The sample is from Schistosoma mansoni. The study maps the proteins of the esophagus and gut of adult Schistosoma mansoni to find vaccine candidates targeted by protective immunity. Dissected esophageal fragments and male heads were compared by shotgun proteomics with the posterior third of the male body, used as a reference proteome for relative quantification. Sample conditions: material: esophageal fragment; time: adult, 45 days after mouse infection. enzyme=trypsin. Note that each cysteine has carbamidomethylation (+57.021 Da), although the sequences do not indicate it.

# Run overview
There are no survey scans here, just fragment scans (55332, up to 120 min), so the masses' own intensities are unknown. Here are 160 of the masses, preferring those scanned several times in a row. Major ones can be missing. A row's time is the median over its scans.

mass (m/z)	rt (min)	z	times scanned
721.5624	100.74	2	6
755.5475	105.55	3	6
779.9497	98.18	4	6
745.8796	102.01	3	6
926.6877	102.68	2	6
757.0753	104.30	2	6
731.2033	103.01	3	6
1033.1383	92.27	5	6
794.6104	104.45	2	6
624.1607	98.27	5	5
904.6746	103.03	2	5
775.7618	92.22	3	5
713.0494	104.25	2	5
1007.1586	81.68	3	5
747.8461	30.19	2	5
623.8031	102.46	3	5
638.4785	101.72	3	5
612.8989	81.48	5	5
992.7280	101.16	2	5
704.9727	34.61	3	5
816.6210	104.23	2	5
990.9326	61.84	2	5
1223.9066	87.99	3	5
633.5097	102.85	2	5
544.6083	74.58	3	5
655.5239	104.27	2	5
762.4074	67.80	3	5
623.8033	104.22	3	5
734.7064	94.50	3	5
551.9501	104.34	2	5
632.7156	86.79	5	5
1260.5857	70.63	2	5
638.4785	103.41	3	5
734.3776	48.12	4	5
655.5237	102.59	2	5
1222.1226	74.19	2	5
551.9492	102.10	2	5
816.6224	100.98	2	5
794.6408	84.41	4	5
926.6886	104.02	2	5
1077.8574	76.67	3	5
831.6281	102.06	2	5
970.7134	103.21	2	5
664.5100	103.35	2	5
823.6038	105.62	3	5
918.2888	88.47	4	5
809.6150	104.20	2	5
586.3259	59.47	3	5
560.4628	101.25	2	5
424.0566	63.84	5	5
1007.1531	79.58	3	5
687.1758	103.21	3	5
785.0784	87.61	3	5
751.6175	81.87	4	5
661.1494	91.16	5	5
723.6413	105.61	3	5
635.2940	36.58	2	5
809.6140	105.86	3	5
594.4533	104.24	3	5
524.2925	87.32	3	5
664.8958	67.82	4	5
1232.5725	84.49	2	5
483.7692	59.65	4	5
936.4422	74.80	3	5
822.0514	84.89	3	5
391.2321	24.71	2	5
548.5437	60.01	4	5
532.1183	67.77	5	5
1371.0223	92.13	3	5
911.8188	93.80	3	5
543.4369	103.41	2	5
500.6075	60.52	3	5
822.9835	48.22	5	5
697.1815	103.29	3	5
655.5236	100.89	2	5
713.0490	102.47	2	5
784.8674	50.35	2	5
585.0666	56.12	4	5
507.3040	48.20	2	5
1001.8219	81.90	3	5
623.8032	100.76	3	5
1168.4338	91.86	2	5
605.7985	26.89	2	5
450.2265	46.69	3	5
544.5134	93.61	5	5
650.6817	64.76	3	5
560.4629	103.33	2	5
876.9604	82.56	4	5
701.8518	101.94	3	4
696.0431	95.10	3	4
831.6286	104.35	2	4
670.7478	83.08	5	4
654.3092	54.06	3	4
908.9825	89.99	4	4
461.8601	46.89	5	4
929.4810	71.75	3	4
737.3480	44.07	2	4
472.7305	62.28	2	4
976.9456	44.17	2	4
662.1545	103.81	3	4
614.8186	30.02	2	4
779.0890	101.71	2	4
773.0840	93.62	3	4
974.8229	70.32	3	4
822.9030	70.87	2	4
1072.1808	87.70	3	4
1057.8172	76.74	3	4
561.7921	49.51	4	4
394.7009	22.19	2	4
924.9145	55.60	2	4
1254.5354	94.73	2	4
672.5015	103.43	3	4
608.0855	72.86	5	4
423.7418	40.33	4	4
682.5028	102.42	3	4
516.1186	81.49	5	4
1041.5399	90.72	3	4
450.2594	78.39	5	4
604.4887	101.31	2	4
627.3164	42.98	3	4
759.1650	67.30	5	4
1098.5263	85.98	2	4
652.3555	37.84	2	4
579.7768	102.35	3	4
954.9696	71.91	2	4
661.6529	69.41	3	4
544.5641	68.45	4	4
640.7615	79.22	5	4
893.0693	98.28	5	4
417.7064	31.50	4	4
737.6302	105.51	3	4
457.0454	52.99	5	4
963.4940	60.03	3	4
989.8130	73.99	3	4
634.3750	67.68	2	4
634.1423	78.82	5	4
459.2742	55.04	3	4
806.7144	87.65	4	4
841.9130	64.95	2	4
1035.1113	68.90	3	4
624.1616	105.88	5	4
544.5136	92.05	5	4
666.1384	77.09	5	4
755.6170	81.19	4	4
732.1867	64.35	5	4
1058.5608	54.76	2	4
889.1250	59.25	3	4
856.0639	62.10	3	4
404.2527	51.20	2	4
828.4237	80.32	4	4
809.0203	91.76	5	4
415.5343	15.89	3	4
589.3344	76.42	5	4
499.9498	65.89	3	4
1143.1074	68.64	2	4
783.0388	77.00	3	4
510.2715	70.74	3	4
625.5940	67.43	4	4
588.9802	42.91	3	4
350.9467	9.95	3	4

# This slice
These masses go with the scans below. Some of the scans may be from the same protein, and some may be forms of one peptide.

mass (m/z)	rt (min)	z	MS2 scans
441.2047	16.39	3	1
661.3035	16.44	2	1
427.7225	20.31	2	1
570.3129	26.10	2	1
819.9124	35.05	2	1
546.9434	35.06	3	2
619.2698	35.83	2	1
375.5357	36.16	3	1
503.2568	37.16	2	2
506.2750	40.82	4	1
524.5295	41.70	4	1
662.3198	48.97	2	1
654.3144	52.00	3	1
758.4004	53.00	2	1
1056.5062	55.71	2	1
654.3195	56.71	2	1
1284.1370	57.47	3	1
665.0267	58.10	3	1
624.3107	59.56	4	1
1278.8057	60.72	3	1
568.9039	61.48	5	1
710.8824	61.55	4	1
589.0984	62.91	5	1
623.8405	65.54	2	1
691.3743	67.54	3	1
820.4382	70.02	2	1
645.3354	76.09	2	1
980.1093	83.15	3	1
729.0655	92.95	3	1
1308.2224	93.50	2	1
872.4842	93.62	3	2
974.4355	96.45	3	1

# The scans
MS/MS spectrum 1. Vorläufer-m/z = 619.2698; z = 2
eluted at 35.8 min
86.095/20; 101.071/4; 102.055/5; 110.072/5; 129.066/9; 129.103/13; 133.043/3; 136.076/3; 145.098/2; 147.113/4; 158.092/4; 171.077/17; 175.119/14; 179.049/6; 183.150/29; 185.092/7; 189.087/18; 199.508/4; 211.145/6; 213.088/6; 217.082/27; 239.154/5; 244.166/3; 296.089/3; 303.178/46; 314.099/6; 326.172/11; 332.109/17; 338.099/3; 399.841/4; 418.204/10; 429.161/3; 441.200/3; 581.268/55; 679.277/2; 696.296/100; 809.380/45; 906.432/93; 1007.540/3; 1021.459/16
Peptide call: TDDPIDYDGAR
Probability correct: 99%
Next best: none found
Peak annotations: [(175.12, "y1 +R"), (303.18, "y3 +GA"), (418.20, "y4 +D"), (581.27, "y5 +Y"), (696.30, "y6 +D"), (809.38, "y7 +I"), (906.43, "y8 +P"), (1021.46, "y9 +D"), (217.08, "b2 +TD"), (332.11, "b3 +D"), (429.16, "b4 +P"), (158.09, "y1-NH3"), (314.10, "b3-H2O"), (189.09, "a2"), (101.07, "int GA-CO"), (129.07, "int GA"), (183.15, "int PI-CO"), (185.09, "int DP-CO"), (211.15, "int PI"), (213.09, "int DP"), (326.17, "int DPI"), (441.20, "int DDPI"), (86.10, "immonium L/I"), (136.08, "immonium Y")]

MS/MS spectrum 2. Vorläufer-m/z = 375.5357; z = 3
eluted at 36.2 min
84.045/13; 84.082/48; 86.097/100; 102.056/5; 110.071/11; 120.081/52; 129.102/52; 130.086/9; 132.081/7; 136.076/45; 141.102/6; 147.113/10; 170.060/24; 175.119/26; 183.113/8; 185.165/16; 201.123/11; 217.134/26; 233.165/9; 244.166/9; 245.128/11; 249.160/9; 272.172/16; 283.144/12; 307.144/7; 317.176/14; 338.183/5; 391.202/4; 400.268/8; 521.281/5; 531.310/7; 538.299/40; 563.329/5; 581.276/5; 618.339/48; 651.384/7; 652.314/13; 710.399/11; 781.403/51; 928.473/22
Peptide call: VPFYSMKPR
Probability correct: 99%
Next best: none found
Peak annotations: [(175.12, "y1 +R"), (272.17, "y2 +P"), (400.27, "y3 +K"), (531.31, "y4 +M"), (618.34, "y5 +S"), (781.40, "y6 +Y"), (391.20, "y6++"), (928.47, "y7 +F"), (84.08, "immonium K-NH3"), (120.08, "immonium F"), (136.08, "immonium Y")]

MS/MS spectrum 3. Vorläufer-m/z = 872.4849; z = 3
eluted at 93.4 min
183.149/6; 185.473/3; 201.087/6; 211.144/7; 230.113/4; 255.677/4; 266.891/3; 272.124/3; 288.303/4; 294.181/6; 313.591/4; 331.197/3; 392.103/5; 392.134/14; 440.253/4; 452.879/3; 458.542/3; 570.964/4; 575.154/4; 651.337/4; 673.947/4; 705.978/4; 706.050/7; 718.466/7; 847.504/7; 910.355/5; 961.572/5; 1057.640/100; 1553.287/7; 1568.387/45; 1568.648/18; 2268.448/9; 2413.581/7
Peptide call: AELATDEYLPITQLPLEGFILLR
Probability correct: 60%
Next best: none found
Peak annotations: [(718.47, "y6"), (847.50, "y7 +E"), (1057.64, "y9 +PL"), (201.09, "b2 +AE"), (440.25, "int PITQ")]

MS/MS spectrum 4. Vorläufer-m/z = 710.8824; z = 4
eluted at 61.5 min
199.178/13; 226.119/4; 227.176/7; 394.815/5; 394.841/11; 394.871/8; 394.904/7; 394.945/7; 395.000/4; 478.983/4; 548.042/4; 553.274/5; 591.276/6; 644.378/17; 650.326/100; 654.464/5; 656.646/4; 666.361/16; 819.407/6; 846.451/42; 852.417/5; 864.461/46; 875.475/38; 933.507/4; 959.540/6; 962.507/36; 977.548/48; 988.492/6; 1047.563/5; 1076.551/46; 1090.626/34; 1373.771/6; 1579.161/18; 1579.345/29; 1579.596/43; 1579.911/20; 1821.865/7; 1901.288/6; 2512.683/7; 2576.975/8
Peptide call: FSVKGFPTILIFGDNKNSPKPYTGGR
Probability correct: 90%
Next best: none found
Peak annotations: [(553.27, "y5"), (650.33, "y6 +P"), (875.48, "y8 +PK"), (962.51, "y9 +S"), (1076.55, "y10 +N"), (819.41, "y15++"), (666.36, "b6"), (864.46, "b8 +PT"), (977.55, "b9 +I"), (1090.63, "b10 +L"), (846.45, "b8-H2O"), (959.54, "b9-H2O"), (227.18, "int IL")]

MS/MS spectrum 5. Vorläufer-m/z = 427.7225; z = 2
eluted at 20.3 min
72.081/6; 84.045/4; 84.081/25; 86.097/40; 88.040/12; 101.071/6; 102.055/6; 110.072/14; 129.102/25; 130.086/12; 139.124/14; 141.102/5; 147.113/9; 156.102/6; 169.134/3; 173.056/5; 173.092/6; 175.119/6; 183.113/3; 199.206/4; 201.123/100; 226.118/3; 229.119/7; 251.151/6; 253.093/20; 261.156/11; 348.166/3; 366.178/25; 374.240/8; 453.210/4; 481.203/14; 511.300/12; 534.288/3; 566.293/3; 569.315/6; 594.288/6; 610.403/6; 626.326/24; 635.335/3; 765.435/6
Peptide call: DIDHLNK
Probability correct: 99%
Next best: none found
Peak annotations: [(147.11, "y1 +K"), (261.16, "y2 +N"), (374.24, "y3 +L"), (511.30, "y4 +H"), (626.33, "y5 +D"), (229.12, "b2 +DI"), (481.20, "b4 +DH"), (594.29, "b5 +L"), (129.10, "y1-H2O"), (130.09, "y1-NH3"), (88.04, "a1"), (201.12, "a2"), (453.21, "a4"), (566.29, "a5"), (251.15, "int HL"), (253.09, "int DH"), (366.18, "int IDH"), (84.08, "immonium K-NH3"), (86.10, "immonium L/I"), (110.07, "immonium H")]

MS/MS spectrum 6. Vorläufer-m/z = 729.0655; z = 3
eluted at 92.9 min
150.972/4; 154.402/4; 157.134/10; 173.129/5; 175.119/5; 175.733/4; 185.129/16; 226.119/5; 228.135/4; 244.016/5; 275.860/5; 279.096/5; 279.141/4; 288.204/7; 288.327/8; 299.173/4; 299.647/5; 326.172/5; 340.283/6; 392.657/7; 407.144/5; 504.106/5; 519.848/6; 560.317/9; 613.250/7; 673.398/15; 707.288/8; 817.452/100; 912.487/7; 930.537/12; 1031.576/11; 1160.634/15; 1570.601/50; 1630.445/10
Peptide call: ALNDTAVQVIETISGLSNALR
Probability correct: 99%
Next best: none found
Peak annotations: [(175.12, "y1 +R"), (288.20, "y2 +L"), (560.32, "y5 +SNA"), (673.40, "y6 +L"), (817.45, "y8 +SG"), (930.54, "y9 +I"), (1031.58, "y10 +T"), (1160.63, "y11 +E"), (185.13, "b2 +AL"), (299.17, "b3 +N"), (912.49, "b9"), (157.13, "a2"), (228.14, "int LN")]

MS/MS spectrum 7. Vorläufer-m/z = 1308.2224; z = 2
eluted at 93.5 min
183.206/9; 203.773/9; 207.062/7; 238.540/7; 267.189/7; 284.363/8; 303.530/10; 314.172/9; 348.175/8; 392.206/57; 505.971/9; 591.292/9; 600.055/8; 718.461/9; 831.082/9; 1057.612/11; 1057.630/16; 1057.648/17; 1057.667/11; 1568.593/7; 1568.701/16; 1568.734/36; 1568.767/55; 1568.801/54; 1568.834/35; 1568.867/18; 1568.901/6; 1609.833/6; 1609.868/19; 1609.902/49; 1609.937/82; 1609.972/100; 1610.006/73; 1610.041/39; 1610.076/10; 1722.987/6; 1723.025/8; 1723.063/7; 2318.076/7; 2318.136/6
Peptide call: AELATDEYLPITQLPLEGFILLR
Probability correct: 60%
Next best: none found
Peak annotations: [(718.46, "y6"), (1057.65, "y9 +PLE"), (1609.97, "y14"), (1723.06, "y15 +L"), (314.17, "b3 +AEL")]

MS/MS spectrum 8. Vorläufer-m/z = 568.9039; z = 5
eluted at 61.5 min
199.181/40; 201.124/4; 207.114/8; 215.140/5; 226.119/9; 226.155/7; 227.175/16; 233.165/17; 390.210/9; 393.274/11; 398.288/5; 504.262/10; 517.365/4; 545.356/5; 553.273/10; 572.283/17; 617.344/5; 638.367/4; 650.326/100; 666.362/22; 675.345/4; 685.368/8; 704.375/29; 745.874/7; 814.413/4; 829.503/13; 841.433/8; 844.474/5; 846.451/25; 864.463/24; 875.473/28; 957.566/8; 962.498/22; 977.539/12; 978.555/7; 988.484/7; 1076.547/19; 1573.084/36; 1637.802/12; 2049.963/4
Same neutral mass as scan 4, at another charge and at about the same time. Shared peaks include scan 4's b6, b8, b9, y5, y6, y8, y9 and y10.
Peptide call: FSVKGFPTILIFGDNKNSPKPYTGGR
Probability correct: 90%
Next best: none found
Peak annotations: [(390.21, "y4"), (553.27, "y5 +Y"), (650.33, "y6 +P"), (875.47, "y8 +PK"), (962.50, "y9 +S"), (1076.55, "y10 +N"), (745.87, "y14++"), (1637.80, "y15 +F"), (666.36, "b6"), (864.46, "b8 +PT"), (977.54, "b9 +I"), (846.45, "b8-H2O"), (207.11, "a2"), (638.37, "a6"), (199.18, "int IL-CO"), (215.14, "int TI"), (226.16, "int PK"), (227.18, "int IL")]

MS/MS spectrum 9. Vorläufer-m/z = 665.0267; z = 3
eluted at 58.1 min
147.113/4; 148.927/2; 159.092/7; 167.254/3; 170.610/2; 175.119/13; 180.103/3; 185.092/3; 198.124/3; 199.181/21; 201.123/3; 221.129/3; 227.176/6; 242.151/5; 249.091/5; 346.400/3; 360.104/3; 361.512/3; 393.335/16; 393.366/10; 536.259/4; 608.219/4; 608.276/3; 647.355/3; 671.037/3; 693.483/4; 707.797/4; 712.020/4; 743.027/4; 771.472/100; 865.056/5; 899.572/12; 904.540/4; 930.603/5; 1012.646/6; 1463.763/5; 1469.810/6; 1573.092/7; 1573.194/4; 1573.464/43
Peptide call: LLM(+15.99)TFDEDLKPSLVTVR
Probability correct: 90%
Next best: none found
Peak annotations: [(175.12, "y1 +R"), (771.47, "y7"), (899.57, "y8 +K"), (1012.65, "y9 +L"), (227.18, "b2 +LL"), (199.18, "a2"), (185.09, "int PS"), (201.12, "int SL"), (249.09, "int M(+15.99)T"), (360.10, "int DED")]

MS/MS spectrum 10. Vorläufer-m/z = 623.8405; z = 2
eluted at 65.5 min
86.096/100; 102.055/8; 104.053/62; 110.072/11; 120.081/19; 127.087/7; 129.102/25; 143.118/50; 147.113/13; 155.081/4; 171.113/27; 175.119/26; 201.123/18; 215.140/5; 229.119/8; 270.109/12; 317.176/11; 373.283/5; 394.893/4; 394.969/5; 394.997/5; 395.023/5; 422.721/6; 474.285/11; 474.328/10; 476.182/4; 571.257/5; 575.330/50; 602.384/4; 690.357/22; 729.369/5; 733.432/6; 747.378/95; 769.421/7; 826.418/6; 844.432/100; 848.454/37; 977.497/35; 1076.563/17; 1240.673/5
Peptide call: GIVEDMQTLIK
Probability correct: 99%
Next best: none found
Peak annotations: [(147.11, "y1 +K"), (373.28, "y3 +LI"), (474.33, "y4 +T"), (602.38, "y5 +Q"), (733.43, "y6 +M"), (848.45, "y7 +D"), (977.50, "y8 +E"), (1076.56, "y9 +V"), (171.11, "b2 +GI"), (129.10, "y1-H2O"), (143.12, "a2"), (201.12, "int VE-CO"), (215.14, "int TL"), (229.12, "int VE"), (476.18, "int DMQT"), (86.10, "immonium L/I"), (102.06, "immonium E"), (104.05, "immonium M")]

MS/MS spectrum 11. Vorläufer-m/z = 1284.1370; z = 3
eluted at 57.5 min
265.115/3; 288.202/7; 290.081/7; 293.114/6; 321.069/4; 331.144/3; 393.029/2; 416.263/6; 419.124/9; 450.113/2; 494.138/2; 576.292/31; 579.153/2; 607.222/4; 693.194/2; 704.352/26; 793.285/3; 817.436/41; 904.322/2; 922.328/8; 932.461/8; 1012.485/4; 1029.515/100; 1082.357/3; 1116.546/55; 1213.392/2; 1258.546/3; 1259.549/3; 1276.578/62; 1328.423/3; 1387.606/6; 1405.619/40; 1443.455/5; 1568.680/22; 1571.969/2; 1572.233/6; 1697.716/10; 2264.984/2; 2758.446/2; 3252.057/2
Peptide call: LCGM(+15.99)EGEECMDDFNCCEEYECSPDLQCQLR
Probability correct: 99%
Next best: none found
Peak annotations: [(288.20, "y2 +LR"), (416.26, "y3 +Q"), (576.29, "y4 +C"), (704.35, "y5 +Q"), (817.44, "y6 +L"), (932.46, "y7 +D"), (1029.52, "y8 +P"), (1116.55, "y9 +S"), (1276.58, "y10 +C"), (1405.62, "y11 +E"), (1568.68, "y12 +Y"), (1697.72, "y13 +E"), (331.14, "b3 +LCG"), (607.22, "b5 +M(+15.99)E"), (793.29, "b7 +GE"), (922.33, "b8 +E"), (1082.36, "b9 +C"), (1213.39, "b10 +M"), (1328.42, "b11 +D"), (1443.46, "b12 +D"), (1012.49, "y8-NH3"), (1259.55, "y10-NH3"), (1387.61, "y11-H2O"), (904.32, "b8-H2O"), (290.08, "int EC"), (293.11, "int EY"), (321.07, "int CC"), (419.12, "int EEC"), (450.11, "int CCE"), (494.14, "int CGM(+15.99)E"), (579.15, "int CCEE")]

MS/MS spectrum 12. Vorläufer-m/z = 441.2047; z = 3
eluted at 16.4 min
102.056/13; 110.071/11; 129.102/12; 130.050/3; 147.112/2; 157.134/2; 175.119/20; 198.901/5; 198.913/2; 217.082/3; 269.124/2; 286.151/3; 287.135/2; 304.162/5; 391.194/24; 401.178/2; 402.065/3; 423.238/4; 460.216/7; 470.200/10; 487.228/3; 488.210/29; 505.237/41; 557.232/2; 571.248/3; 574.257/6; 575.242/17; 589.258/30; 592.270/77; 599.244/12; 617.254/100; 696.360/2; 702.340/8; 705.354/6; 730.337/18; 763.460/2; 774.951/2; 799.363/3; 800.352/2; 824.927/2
Peptide call: ERDSELSNSER
Probability correct: 99%
Next best: none found
Peak annotations: [(175.12, "y1 +R"), (304.16, "y2 +E"), (391.19, "y3 +S"), (505.24, "y4 +N"), (592.27, "y5 +S"), (705.35, "y6 +L"), (286.15, "b2 +ER"), (401.18, "b3 +D"), (488.21, "b4 +S"), (617.25, "b5 +E"), (730.34, "b6 +L"), (287.14, "y2-NH3"), (487.23, "y4-H2O"), (575.24, "y5-NH3"), (269.12, "b2-NH3"), (470.20, "b4-H2O"), (599.24, "b5-H2O"), (799.36, "b7-H2O"), (102.06, "a1"), (460.22, "a4"), (589.26, "a5"), (702.34, "a6"), (217.08, "int SE")]

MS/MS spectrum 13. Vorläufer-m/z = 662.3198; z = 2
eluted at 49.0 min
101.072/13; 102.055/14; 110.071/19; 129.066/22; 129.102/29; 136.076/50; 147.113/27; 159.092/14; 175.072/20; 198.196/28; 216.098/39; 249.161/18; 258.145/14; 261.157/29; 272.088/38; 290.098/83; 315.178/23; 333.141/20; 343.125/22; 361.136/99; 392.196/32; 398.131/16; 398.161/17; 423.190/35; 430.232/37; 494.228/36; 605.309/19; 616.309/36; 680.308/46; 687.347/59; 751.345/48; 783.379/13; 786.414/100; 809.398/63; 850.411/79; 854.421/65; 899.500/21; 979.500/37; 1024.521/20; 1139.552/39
Peptide call: SSDAIVAWAM(+15.99)EK
Probability correct: 99%
Next best: none found
Peak annotations: [(147.11, "y1 +K"), (423.19, "y3 +M(+15.99)E"), (494.23, "y4 +A"), (680.31, "y5 +W"), (751.35, "y6 +A"), (850.41, "y7 +V"), (175.07, "b2 +SS"), (290.10, "b3 +D"), (361.14, "b4 +A"), (129.10, "y1-H2O"), (258.15, "y2-H2O"), (430.23, "y4-CH4SO"), (616.31, "y5-CH4SO"), (687.35, "y6-CH4SO"), (786.41, "y7-CH4SO"), (899.50, "y8-CH4SO"), (272.09, "b3-H2O"), (343.13, "b4-H2O"), (333.14, "a4"), (102.06, "immonium E"), (159.09, "immonium W")]

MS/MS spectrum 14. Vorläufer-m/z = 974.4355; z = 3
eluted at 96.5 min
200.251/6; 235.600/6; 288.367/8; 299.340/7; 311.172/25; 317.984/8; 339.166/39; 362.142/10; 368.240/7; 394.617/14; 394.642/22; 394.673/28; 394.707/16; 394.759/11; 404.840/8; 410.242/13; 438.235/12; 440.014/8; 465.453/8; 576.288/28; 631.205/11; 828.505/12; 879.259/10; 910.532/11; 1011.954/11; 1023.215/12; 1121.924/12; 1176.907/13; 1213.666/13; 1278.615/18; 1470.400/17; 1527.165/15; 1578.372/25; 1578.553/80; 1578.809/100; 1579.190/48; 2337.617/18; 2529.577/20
Peptide call: (-17.03)-QNIVFPDEECLADEDLTEMLWNTR
Probability correct: 60%
Next best: none found
Peak annotations: [(576.29, "y4"), (1278.62, "y10"), (339.17, "b3 +(-17.03)-QNI"), (438.24, "b4 +V"), (311.17, "a3"), (410.24, "a4")]

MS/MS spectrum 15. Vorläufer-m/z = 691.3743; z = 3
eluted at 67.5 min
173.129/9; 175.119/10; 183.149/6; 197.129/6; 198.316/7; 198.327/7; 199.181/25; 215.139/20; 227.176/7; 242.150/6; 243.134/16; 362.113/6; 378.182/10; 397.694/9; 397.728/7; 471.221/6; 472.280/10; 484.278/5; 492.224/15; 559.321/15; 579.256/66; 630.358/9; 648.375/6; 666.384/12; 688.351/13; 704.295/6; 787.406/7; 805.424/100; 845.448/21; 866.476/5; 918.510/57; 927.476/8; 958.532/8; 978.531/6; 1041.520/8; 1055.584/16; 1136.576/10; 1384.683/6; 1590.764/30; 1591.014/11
Peptide call: ELIQTVNENIIILSNCAK
Probability correct: 99%
Next best: none found
Peak annotations: [(378.18, "y3 +CAK"), (492.22, "y4 +N"), (579.26, "y5 +S"), (805.42, "y7 +IL"), (918.51, "y8 +I"), (243.13, "b2 +EL"), (484.28, "b4 +IQ"), (927.48, "b8"), (1041.52, "b9 +N"), (787.41, "y7-H2O"), (666.38, "b6-H2O"), (215.14, "a2"), (199.18, "int LI-CO"), (227.18, "int LI"), (242.15, "int IQ"), (362.11, "int SNC"), (471.22, "int NENI")]
Probably mixed in: INDTMEILSPLSQASLSPR/3 at m/z 691.36, with y1 175.12, y5 559.32, y6 630.36, b6 704.30, y8 845.45, y9 958.53, y10 1055.58

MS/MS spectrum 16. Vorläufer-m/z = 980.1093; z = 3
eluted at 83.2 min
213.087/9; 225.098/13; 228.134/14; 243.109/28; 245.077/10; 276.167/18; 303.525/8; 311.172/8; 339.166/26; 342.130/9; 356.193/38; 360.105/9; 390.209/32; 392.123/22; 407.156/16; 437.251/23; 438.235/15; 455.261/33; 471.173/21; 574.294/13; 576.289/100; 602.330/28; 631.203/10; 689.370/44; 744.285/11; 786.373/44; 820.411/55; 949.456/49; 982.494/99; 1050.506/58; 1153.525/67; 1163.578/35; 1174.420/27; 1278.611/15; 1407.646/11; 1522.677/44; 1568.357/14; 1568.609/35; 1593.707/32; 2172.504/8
Peptide call: QNIVFPDEECLADEDLTEMLWNTR
Probability correct: 99%
Next best: none found
Peak annotations: [(276.17, "y2 +TR"), (390.21, "y3 +N"), (576.29, "y4 +W"), (689.37, "y5 +L"), (820.41, "y6 +M"), (949.46, "y7 +E"), (1050.51, "y8 +T"), (1163.58, "y9 +L"), (1278.61, "y10 +D"), (1407.65, "y11 +E"), (1522.68, "y12 +D"), (1593.71, "y13 +A"), (243.11, "b2 +QN"), (356.19, "b3 +I"), (455.26, "b4 +V"), (602.33, "b5 +F"), (225.10, "b2-H2O"), (339.17, "b3-NH3"), (437.25, "b4-H2O"), (438.24, "b4-NH3"), (213.09, "int PD"), (228.13, "int NI"), (245.08, "int DE"), (342.13, "int PDE"), (360.11, "int DED"), (471.17, "int PDEE"), (631.20, "int PDEEC"), (744.29, "int PDEECL")]

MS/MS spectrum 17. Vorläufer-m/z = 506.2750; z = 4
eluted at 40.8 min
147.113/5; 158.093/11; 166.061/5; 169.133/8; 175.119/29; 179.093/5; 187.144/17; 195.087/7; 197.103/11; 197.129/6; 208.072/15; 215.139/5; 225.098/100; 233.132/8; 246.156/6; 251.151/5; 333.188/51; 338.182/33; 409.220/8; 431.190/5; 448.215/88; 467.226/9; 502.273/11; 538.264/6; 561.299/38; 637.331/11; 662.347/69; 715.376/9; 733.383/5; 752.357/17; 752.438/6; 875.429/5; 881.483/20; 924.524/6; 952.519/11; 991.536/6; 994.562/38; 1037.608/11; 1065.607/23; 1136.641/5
Peptide call: SHLEAVRPTLNAATLDSAR
Probability correct: 99%
Next best: none found
Peak annotations: [(175.12, "y1 +R"), (246.16, "y2 +A"), (333.19, "y3 +S"), (448.22, "y4 +D"), (561.30, "y5 +L"), (662.35, "y6 +T"), (733.38, "y7 +A"), (225.10, "b2 +SH"), (338.18, "b3 +L"), (467.23, "b4 +E"), (538.26, "b5 +A"), (637.33, "b6 +V"), (991.54, "b9 +RPT"), (158.09, "y1-NH3"), (431.19, "y4-NH3"), (715.38, "y7-H2O"), (197.10, "a2"), (187.14, "int TL-CO"), (197.13, "int TL-H2O"), (215.14, "int TL"), (251.15, "int HL")]

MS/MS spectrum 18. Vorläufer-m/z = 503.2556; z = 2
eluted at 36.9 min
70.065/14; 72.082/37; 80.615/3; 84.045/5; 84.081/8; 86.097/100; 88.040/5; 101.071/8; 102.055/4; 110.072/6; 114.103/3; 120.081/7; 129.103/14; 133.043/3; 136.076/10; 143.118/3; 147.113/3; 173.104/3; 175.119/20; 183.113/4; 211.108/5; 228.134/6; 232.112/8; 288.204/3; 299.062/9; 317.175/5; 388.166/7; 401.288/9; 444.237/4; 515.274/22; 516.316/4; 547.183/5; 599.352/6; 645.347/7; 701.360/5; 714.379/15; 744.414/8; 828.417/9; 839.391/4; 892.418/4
Peptide call: LNDM(+15.99)DLIR
Probability correct: 99%
Next best: none found
Peak annotations: [(175.12, "y1 +R"), (288.20, "y2 +I"), (401.29, "y3 +L"), (516.32, "y4 +D"), (892.42, "y7 +NDM(+15.99)"), (228.13, "b2 +LN"), (599.35, "y5-CH4SO"), (645.35, "y5-H2O"), (714.38, "y6-CH4SO"), (828.42, "y7-CH4SO"), (211.11, "b2-NH3"), (86.10, "immonium L/I"), (88.04, "immonium D")]

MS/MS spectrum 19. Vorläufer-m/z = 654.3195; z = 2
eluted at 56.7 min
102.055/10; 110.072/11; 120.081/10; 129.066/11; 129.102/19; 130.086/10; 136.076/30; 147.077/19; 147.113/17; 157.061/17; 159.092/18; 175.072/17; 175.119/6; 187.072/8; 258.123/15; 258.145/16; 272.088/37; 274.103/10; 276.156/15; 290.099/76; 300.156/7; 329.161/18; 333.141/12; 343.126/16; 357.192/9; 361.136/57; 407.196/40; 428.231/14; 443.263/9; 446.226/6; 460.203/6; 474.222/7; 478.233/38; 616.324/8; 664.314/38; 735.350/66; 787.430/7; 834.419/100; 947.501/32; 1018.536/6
Relative to scan 13, the neutral mass is about 16.00 Da lighter. Recurring here: scan 13's b2, b3, b4 and y1. Moved by the same mass: scan 13's y3 to 407.20, y4 to 478.23, y5 to 664.31, y6 to 735.35, y7 to 834.42.
Peptide call: SSDAIVAWAMEK
Probability correct: 99%
Next best: none found
Peak annotations: [(147.11, "y1 +K"), (276.16, "y2 +E"), (407.20, "y3 +M"), (478.23, "y4 +A"), (664.31, "y5 +W"), (735.35, "y6 +A"), (834.42, "y7 +V"), (947.50, "y8 +I"), (1018.54, "y9 +A"), (175.07, "b2 +SS"), (290.10, "b3 +D"), (361.14, "b4 +A"), (474.22, "b5 +I"), (129.10, "y1-H2O"), (130.09, "y1-NH3"), (258.15, "y2-H2O"), (157.06, "b2-H2O"), (272.09, "b3-H2O"), (343.13, "b4-H2O"), (147.08, "a2"), (333.14, "a4"), (446.23, "a5"), (187.07, "int DA"), (258.12, "int AW"), (274.10, "int SDA"), (300.16, "int DAI"), (329.16, "int AWA"), (357.19, "int VAW"), (428.23, "int VAWA"), (460.20, "int AWAM"), (102.06, "immonium E"), (159.09, "immonium W")]

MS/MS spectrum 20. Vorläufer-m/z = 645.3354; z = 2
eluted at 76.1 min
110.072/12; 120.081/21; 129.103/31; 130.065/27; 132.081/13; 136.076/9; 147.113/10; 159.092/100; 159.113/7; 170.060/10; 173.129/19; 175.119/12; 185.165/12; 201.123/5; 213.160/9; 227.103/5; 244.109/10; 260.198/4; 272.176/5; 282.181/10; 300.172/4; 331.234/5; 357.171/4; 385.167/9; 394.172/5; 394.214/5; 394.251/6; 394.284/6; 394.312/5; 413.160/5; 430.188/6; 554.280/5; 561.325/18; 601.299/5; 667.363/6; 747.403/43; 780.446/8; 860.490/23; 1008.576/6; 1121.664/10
Peptide call: WGWIWTEALK
Probability correct: 99%
Next best: none found
Peak annotations: [(147.11, "y1 +K"), (260.20, "y2 +L"), (331.23, "y3 +A"), (561.33, "y5 +TE"), (747.40, "y6 +W"), (860.49, "y7 +I"), (244.11, "b2 +WG"), (430.19, "b3 +W"), (129.10, "y1-H2O"), (272.18, "int WI-CO"), (300.17, "int WI"), (159.09, "immonium W")]

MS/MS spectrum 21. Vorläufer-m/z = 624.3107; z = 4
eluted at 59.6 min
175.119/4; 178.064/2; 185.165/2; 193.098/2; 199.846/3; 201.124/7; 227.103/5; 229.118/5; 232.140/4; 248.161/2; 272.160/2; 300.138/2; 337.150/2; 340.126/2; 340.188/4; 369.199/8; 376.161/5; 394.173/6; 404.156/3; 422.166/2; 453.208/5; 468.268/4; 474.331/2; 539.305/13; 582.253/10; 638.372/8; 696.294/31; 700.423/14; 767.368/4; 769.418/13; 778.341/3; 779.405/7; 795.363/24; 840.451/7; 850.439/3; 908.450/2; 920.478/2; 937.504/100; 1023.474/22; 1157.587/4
Peptide call: HSDLENVLDIGGSGYPAMVAVHGR
Probability correct: 99%
Next best: none found
Peak annotations: [(175.12, "y1 +R"), (232.14, "y2 +G"), (369.20, "y3 +H"), (468.27, "y4 +V"), (539.31, "y5 +A"), (638.37, "y6 +V"), (769.42, "y7 +M"), (840.45, "y8 +A"), (937.50, "y9 +P"), (1157.59, "y11 +GY"), (850.44, "y17++"), (340.13, "b3 +HSD"), (453.21, "b4 +L"), (582.25, "b5 +E"), (696.29, "b6 +N"), (795.36, "b7 +V"), (908.45, "b8 +L"), (1023.47, "b9 +D"), (920.48, "y9-NH3"), (778.34, "b7-NH3"), (767.37, "a7"), (201.12, "int DL-CO"), (229.12, "int DL"), (300.14, "int PAM")]

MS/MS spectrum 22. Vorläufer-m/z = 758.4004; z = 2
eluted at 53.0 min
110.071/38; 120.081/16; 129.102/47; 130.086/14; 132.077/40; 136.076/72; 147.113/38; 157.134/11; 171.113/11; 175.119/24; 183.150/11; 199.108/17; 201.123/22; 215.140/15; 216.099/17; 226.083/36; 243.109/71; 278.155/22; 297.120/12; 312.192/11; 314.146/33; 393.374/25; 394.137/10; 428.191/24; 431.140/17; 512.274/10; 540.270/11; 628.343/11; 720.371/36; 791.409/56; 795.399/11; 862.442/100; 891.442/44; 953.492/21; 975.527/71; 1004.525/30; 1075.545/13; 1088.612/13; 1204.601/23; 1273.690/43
Peptide call: NQANLLAASQNLMK
Probability correct: 99%
Next best: none found
Peak annotations: [(147.11, "y1 +K"), (278.16, "y2 +M"), (720.37, "y6"), (791.41, "y7 +A"), (862.44, "y8 +A"), (975.53, "y9 +L"), (1088.61, "y10 +L"), (1273.69, "y12 +AN"), (243.11, "b2 +NQ"), (314.15, "b3 +A"), (428.19, "b4 +N"), (129.10, "y1-H2O"), (130.09, "y1-NH3"), (628.34, "y12-H2O++"), (226.08, "b2-NH3"), (297.12, "b3-NH3"), (216.10, "int SQ")]

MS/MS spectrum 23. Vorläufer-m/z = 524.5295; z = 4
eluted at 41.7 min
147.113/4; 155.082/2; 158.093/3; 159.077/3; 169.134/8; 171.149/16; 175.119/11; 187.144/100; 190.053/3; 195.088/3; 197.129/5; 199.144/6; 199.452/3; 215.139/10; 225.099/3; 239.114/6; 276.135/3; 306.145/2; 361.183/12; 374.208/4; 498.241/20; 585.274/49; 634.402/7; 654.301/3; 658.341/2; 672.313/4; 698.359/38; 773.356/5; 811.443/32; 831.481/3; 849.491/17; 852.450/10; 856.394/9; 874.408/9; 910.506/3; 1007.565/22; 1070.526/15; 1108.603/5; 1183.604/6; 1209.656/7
Peptide call: TITGFQTHTTPVLLSHGER
Probability correct: 99%
Next best: none found
Peak annotations: [(175.12, "y1 +R"), (361.18, "y3 +GE"), (498.24, "y4 +H"), (585.27, "y5 +S"), (698.36, "y6 +L"), (811.44, "y7 +L"), (910.51, "y8 +V"), (1007.57, "y9 +P"), (1108.60, "y10 +T"), (1209.66, "y11 +T"), (215.14, "b2 +TI"), (158.09, "y1-NH3"), (197.13, "b2-H2O"), (1070.53, "b10-H2O"), (187.14, "a2"), (159.08, "int TG"), (195.09, "int HG"), (225.10, "int SH"), (239.11, "int TH"), (276.14, "int FQ"), (306.15, "int TGF")]

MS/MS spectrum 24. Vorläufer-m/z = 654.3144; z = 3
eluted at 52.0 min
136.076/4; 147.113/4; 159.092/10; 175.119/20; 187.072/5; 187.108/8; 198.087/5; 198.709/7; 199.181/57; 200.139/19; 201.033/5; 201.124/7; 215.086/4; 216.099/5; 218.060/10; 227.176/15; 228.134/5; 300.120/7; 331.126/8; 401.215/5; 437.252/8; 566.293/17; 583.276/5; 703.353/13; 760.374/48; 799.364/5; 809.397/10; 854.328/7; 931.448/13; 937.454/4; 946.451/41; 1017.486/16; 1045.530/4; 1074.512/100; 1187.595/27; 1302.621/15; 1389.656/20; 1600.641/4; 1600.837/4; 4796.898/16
Peptide call: LLGCQSDIGAWGHEYVR
Probability correct: 99%
Next best: none found
Peak annotations: [(175.12, "y1 +R"), (437.25, "y3 +YV"), (566.29, "y4 +E"), (703.35, "y5 +H"), (760.37, "y6 +G"), (946.45, "y7 +W"), (1017.49, "y8 +A"), (1074.51, "y9 +G"), (1187.60, "y10 +I"), (1302.62, "y11 +D"), (1389.66, "y12 +S"), (227.18, "b2 +LL"), (199.18, "a2"), (198.09, "int QS-H2O"), (216.10, "int QS"), (218.06, "int GC"), (331.13, "int QSD"), (136.08, "immonium Y"), (159.09, "immonium W")]

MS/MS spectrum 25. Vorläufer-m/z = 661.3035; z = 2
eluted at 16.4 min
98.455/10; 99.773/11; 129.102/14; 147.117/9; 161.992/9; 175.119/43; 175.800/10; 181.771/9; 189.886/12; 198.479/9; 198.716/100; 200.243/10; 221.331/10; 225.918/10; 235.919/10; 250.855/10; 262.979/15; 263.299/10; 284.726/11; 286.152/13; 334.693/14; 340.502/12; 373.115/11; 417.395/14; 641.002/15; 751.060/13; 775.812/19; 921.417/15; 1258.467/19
Peptide call: ERDSELSNSER
Probability correct: 90%
Next best: none found
Peak annotations: [(175.12, "y1 +R"), (921.42, "y8"), (286.15, "b2 +ER")]

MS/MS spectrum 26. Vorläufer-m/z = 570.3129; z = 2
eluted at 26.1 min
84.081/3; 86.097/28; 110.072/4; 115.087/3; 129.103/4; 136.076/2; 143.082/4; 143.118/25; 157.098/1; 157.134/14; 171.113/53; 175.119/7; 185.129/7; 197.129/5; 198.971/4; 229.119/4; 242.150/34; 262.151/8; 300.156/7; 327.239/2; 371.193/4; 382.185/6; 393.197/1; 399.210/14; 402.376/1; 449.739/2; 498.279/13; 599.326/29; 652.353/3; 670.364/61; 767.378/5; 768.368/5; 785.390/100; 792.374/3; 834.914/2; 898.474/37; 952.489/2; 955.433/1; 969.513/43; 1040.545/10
Peptide call: VAALDATVHSR
Probability correct: 99%
Next best: none found
Peak annotations: [(175.12, "y1 +R"), (262.15, "y2 +S"), (399.21, "y3 +H"), (498.28, "y4 +V"), (599.33, "y5 +T"), (670.36, "y6 +A"), (785.39, "y7 +D"), (393.20, "y7++"), (898.47, "y8 +L"), (449.74, "y8++"), (969.51, "y9 +A"), (1040.55, "y10 +A"), (171.11, "b2 +VA"), (242.15, "b3 +A"), (382.19, "y3-NH3"), (652.35, "y6-H2O"), (767.38, "y7-H2O"), (768.37, "y7-NH3"), (952.49, "y9-NH3"), (143.12, "a2"), (115.09, "int AA-CO"), (143.08, "int AA"), (157.13, "int AL-CO"), (185.13, "int AL"), (229.12, "int LD"), (300.16, "int ALD"), (371.19, "int AALD"), (86.10, "immonium L/I"), (110.07, "immonium H")]

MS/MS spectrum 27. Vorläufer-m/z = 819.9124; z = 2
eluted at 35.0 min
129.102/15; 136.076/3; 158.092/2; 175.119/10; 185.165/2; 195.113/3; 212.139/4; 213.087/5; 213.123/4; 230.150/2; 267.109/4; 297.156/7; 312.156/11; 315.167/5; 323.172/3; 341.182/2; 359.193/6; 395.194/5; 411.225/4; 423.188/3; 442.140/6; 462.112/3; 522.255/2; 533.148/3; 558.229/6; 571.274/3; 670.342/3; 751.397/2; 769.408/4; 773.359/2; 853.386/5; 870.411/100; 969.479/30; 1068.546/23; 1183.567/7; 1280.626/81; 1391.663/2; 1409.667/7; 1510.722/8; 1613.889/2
Peptide call: KTEPDVVPAGSYYGR
Probability correct: 99%
Next best: none found
Peak annotations: [(175.12, "y1 +R"), (773.36, "y7"), (870.41, "y8 +P"), (969.48, "y9 +V"), (1068.55, "y10 +V"), (1183.57, "y11 +D"), (1280.63, "y12 +P"), (1409.67, "y13 +E"), (1510.72, "y14 +T"), (230.15, "b2 +KT"), (359.19, "b3 +E"), (571.27, "b5 +PD"), (670.34, "b6 +V"), (769.41, "b7 +V"), (158.09, "y1-NH3"), (853.39, "y8-NH3"), (1391.66, "y13-H2O"), (212.14, "b2-H2O"), (213.12, "b2-NH3"), (341.18, "b3-H2O"), (751.40, "b7-H2O"), (213.09, "int PD"), (312.16, "int PDV"), (411.23, "int PDVV"), (136.08, "immonium Y")]

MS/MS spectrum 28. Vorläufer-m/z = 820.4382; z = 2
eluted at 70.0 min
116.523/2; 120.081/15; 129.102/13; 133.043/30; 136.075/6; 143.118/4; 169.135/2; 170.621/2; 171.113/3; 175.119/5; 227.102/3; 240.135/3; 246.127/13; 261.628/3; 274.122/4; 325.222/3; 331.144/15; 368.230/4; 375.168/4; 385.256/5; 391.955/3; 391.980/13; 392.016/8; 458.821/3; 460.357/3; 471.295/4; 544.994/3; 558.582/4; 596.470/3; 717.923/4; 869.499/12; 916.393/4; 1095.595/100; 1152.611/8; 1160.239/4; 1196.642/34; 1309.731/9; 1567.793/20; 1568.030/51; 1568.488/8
Peptide call: GLCITPEWALNPLR
Probability correct: 99%
Next best: none found
Peak annotations: [(175.12, "y1 +R"), (385.26, "y3 +PL"), (869.50, "y7"), (1095.60, "y9 +PE"), (1196.64, "y10 +T"), (1309.73, "y11 +I"), (171.11, "b2 +GL"), (331.14, "b3 +C"), (368.23, "y3-NH3"), (143.12, "a2"), (227.10, "int PE"), (246.13, "int LC-CO"), (274.12, "int LC"), (375.17, "int CIT"), (133.04, "immonium C(cam)")]

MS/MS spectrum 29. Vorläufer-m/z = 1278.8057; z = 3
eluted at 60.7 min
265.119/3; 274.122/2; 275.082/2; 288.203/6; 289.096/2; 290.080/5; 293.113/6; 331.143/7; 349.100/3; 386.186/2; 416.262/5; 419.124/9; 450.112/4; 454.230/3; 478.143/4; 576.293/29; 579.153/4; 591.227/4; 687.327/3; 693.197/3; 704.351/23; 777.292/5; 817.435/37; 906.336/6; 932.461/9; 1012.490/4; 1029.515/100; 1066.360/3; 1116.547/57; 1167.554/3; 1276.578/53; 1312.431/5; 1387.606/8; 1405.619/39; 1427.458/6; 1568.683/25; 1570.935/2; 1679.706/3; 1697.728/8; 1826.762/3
Compared with scan 11, the neutral mass is about 15.99 Da lighter. The peaks in common include scan 11's y6, y7, y8, y9, y10, y11, y12 and y13. Moved by the same mass: that scan's b5 to 591.23, b7 to 777.29, b8 to 906.34, b9 to 1066.36, b11 to 1312.43.
Peptide call: LCGMEGEECMDDFNCCEEYECSPDLQCQLR
Probability correct: 99%
Next best: none found
Peak annotations: [(288.20, "y2 +LR"), (416.26, "y3 +Q"), (576.29, "y4 +C"), (704.35, "y5 +Q"), (817.44, "y6 +L"), (932.46, "y7 +D"), (1029.52, "y8 +P"), (1116.55, "y9 +S"), (1276.58, "y10 +C"), (1405.62, "y11 +E"), (1568.68, "y12 +Y"), (1697.73, "y13 +E"), (1826.76, "y14 +E"), (274.12, "b2 +LC"), (331.14, "b3 +G"), (591.23, "b5 +ME"), (777.29, "b7 +GE"), (906.34, "b8 +E"), (1066.36, "b9 +C"), (1312.43, "b11 +MD"), (1427.46, "b12 +D"), (687.33, "y5-NH3"), (1012.49, "y8-NH3"), (1387.61, "y11-H2O"), (1679.71, "y13-H2O"), (265.12, "int EY-CO"), (275.08, "int NC"), (289.10, "int QC"), (290.08, "int EC"), (293.11, "int EY"), (349.10, "int CGM"), (419.12, "int EEC"), (450.11, "int CCE"), (454.23, "int PDLQ"), (478.14, "int CGME"), (579.15, "int CCEE")]

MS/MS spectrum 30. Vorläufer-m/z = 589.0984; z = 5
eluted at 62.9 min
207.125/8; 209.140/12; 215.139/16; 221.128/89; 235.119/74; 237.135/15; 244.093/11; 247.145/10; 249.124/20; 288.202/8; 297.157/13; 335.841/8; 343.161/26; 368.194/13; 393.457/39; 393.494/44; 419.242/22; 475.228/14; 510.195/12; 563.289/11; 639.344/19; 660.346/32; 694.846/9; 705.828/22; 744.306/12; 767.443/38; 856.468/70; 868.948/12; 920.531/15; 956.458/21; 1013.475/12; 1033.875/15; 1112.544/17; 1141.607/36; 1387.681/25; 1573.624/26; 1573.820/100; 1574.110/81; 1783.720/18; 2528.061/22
Peptide call: no peptide assigned

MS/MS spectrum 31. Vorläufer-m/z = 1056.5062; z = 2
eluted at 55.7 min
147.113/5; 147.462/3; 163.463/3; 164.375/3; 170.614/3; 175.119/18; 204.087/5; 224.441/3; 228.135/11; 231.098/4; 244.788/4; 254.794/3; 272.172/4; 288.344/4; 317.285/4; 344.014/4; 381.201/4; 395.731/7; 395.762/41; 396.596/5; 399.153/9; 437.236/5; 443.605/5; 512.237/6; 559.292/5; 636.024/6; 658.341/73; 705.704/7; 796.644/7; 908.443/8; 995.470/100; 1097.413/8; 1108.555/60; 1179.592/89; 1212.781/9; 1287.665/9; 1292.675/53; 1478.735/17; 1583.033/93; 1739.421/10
Peptide call: TTSTDQDALAISAQNCFIR
Probability correct: 90%
Next best: none found
Peak annotations: [(175.12, "y1 +R"), (908.44, "y7"), (995.47, "y8 +S"), (1108.56, "y9 +I"), (1179.59, "y10 +A"), (1292.68, "y11 +L"), (1478.74, "y13 +DA")]

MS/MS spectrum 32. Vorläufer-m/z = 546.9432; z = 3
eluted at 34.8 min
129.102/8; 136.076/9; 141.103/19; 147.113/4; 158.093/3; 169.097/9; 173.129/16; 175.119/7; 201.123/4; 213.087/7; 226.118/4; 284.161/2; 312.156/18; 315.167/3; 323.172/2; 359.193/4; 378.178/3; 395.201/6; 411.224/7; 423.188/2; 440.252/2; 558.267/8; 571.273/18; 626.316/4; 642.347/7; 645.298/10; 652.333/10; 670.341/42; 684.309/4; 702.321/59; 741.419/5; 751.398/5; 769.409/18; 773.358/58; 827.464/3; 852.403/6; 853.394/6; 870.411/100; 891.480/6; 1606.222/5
The same neutral mass as scan 27, at another charge and at about the same time. The peaks in common include scan 27's b3, b5, b6, b7, y1, y7 and y8.
Peptide call: KTEPDVVPAGSYYGR
Probability correct: 99%
Next best: none found
Peak annotations: [(175.12, "y1 +R"), (395.20, "y3 +YG"), (558.27, "y4 +Y"), (645.30, "y5 +S"), (702.32, "y6 +G"), (773.36, "y7 +A"), (870.41, "y8 +P"), (359.19, "b3 +KTE"), (571.27, "b5 +PD"), (670.34, "b6 +V"), (769.41, "b7 +V"), (158.09, "y1-NH3"), (378.18, "y3-NH3"), (684.31, "y6-H2O"), (852.40, "y8-H2O"), (652.33, "b6-H2O"), (751.40, "b7-H2O"), (642.35, "a6"), (741.42, "a7"), (141.10, "int PA-CO"), (169.10, "int PA"), (213.09, "int PD"), (226.12, "int PAG"), (312.16, "int PDV"), (411.22, "int PDVV"), (136.08, "immonium Y")]

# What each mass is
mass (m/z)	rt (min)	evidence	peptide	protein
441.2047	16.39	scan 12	ERDSELSNSER	Calcium-binding protein 39-like (G4VB16)
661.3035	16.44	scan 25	ERDSELSNSER	Calcium-binding protein 39-like (G4VB16)
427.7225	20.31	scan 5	DIDHLNK	protein disulfide-isomerase (A0A3Q0KSZ2)
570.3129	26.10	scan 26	VAALDATVHSR	protein disulfide-isomerase (A0A3Q0KSZ2)
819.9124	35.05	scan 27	KTEPDVVPAGSYYGR	Secretory peptide (G4VEZ6)
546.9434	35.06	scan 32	KTEPDVVPAGSYYGR	Secretory peptide (G4VEZ6)
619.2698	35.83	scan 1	TDDPIDYDGAR	protein disulfide-isomerase (A0A3Q0KSZ2)
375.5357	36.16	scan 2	VPFYSMKPR	NADH dehydrogenase [ubiquinone] 1 beta subcomplex subunit 2, mitochondrial (A0A5K4FDZ4)
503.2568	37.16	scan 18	LNDM(+15.99)DLIR	26S proteasome non-ATPase regulatory subunit 2 (A0A3Q0KB89)
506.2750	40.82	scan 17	SHLEAVRPTLNAATLDSAR	26S proteasome non-ATPase regulatory subunit 2 (A0A3Q0KB89)
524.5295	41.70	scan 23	TITGFQTHTTPVLLSHGER	26S proteasome non-ATPase regulatory subunit 2 (A0A3Q0KB89)
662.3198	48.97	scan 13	SSDAIVAWAM(+15.99)EK	protein disulfide-isomerase (A0A3Q0KSZ2)
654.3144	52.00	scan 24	LLGCQSDIGAWGHEYVR	26S proteasome non-ATPase regulatory subunit 2 (A0A3Q0KB89)
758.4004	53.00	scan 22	NQANLLAASQNLMK	Putative talin (A0A3Q0KS78)
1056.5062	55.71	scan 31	TTSTDQDALAISAQNCFIR	Putative talin (A0A3Q0KS78)
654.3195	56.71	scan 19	SSDAIVAWAMEK	protein disulfide-isomerase (A0A3Q0KSZ2)
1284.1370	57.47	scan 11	LCGM(+15.99)EGEECMDDFNCCEEYECSPDLQCQLR	Secretory peptide (G4VEZ6)
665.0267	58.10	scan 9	LLM(+15.99)TFDEDLKPSLVTVR	26S proteasome non-ATPase regulatory subunit 2 (A0A3Q0KB89)
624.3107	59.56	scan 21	HSDLENVLDIGGSGYPAMVAVHGR	protein disulfide-isomerase (A0A3Q0KSZ2)
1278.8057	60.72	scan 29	LCGMEGEECMDDFNCCEEYECSPDLQCQLR	Secretory peptide (G4VEZ6)
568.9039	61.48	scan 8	FSVKGFPTILIFGDNKNSPKPYTGGR	protein disulfide-isomerase (A0A3Q0KSZ2)
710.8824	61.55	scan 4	FSVKGFPTILIFGDNKNSPKPYTGGR	protein disulfide-isomerase (A0A3Q0KSZ2)
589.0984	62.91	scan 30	unlabelled	-
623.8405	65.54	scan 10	GIVEDMQTLIK	Putative talin (A0A3Q0KS78)
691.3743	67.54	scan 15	ELIQTVNENIIILSNCAK	Calcium-binding protein 39-like (G4VB16)
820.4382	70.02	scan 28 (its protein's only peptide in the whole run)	GLCITPEWALNPLR	Alpha integrin receptor 1; Putative integrin alpha (A0A3Q0KL07) (rests on one peptide)
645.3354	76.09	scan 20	WGWIWTEALK	protein disulfide-isomerase (A0A3Q0KSZ2)
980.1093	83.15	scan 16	QNIVFPDEECLADEDLTEMLWNTR	26S proteasome non-ATPase regulatory subunit 2 (A0A3Q0KB89)
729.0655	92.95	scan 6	ALNDTAVQVIETISGLSNALR	Putative talin (A0A3Q0KS78)
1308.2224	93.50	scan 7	AELATDEYLPITQLPLEGFILLR (uncertain)	26S proteasome non-ATPase regulatory subunit 2 (A0A3Q0KB89), if the peptide is right
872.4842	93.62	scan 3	AELATDEYLPITQLPLEGFILLR (uncertain)	26S proteasome non-ATPase regulatory subunit 2 (A0A3Q0KB89), if the peptide is right
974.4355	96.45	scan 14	(-17.03)-QNIVFPDEECLADEDLTEMLWNTR (uncertain)	26S proteasome non-ATPase regulatory subunit 2 (A0A3Q0KB89), if the peptide is right

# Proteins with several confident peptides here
- Scans 1, 4, 5, 8, 13, 19, 20, 21 and 26: 7 peptides of protein disulfide-isomerase (A0A3Q0KSZ2). These scans cover residues 89-121, 199-209, 231-253 and 317-350 of its 417 residues.
- Scans 6, 10, 22 and 31: 4 peptides of Putative talin (A0A3Q0KS78). These scans cover residues 1117-1130, 2447-2476 and 2558-2578 of its 3246 residues.
- Scans 9, 16, 17, 18, 23 and 24: 6 peptides of 26S proteasome non-ATPase regulatory subunit 2 (A0A3Q0KB89). These scans cover residues 129-145, 268-275, 306-329, 355-373, 912-928 and 944-962 of its 995 residues. Scans 3, 7 and 14 may belong here too.
- Scans 11, 27, 29 and 32: 2 peptides of Secretory peptide (G4VEZ6). These scans cover residues 40-69 and 111-125 of its 142 residues.
- Scans 12, 15 and 25: 2 peptides of Calcium-binding protein 39-like (G4VB16). These scans cover residues 12-29 and 64-74 of its 359 residues.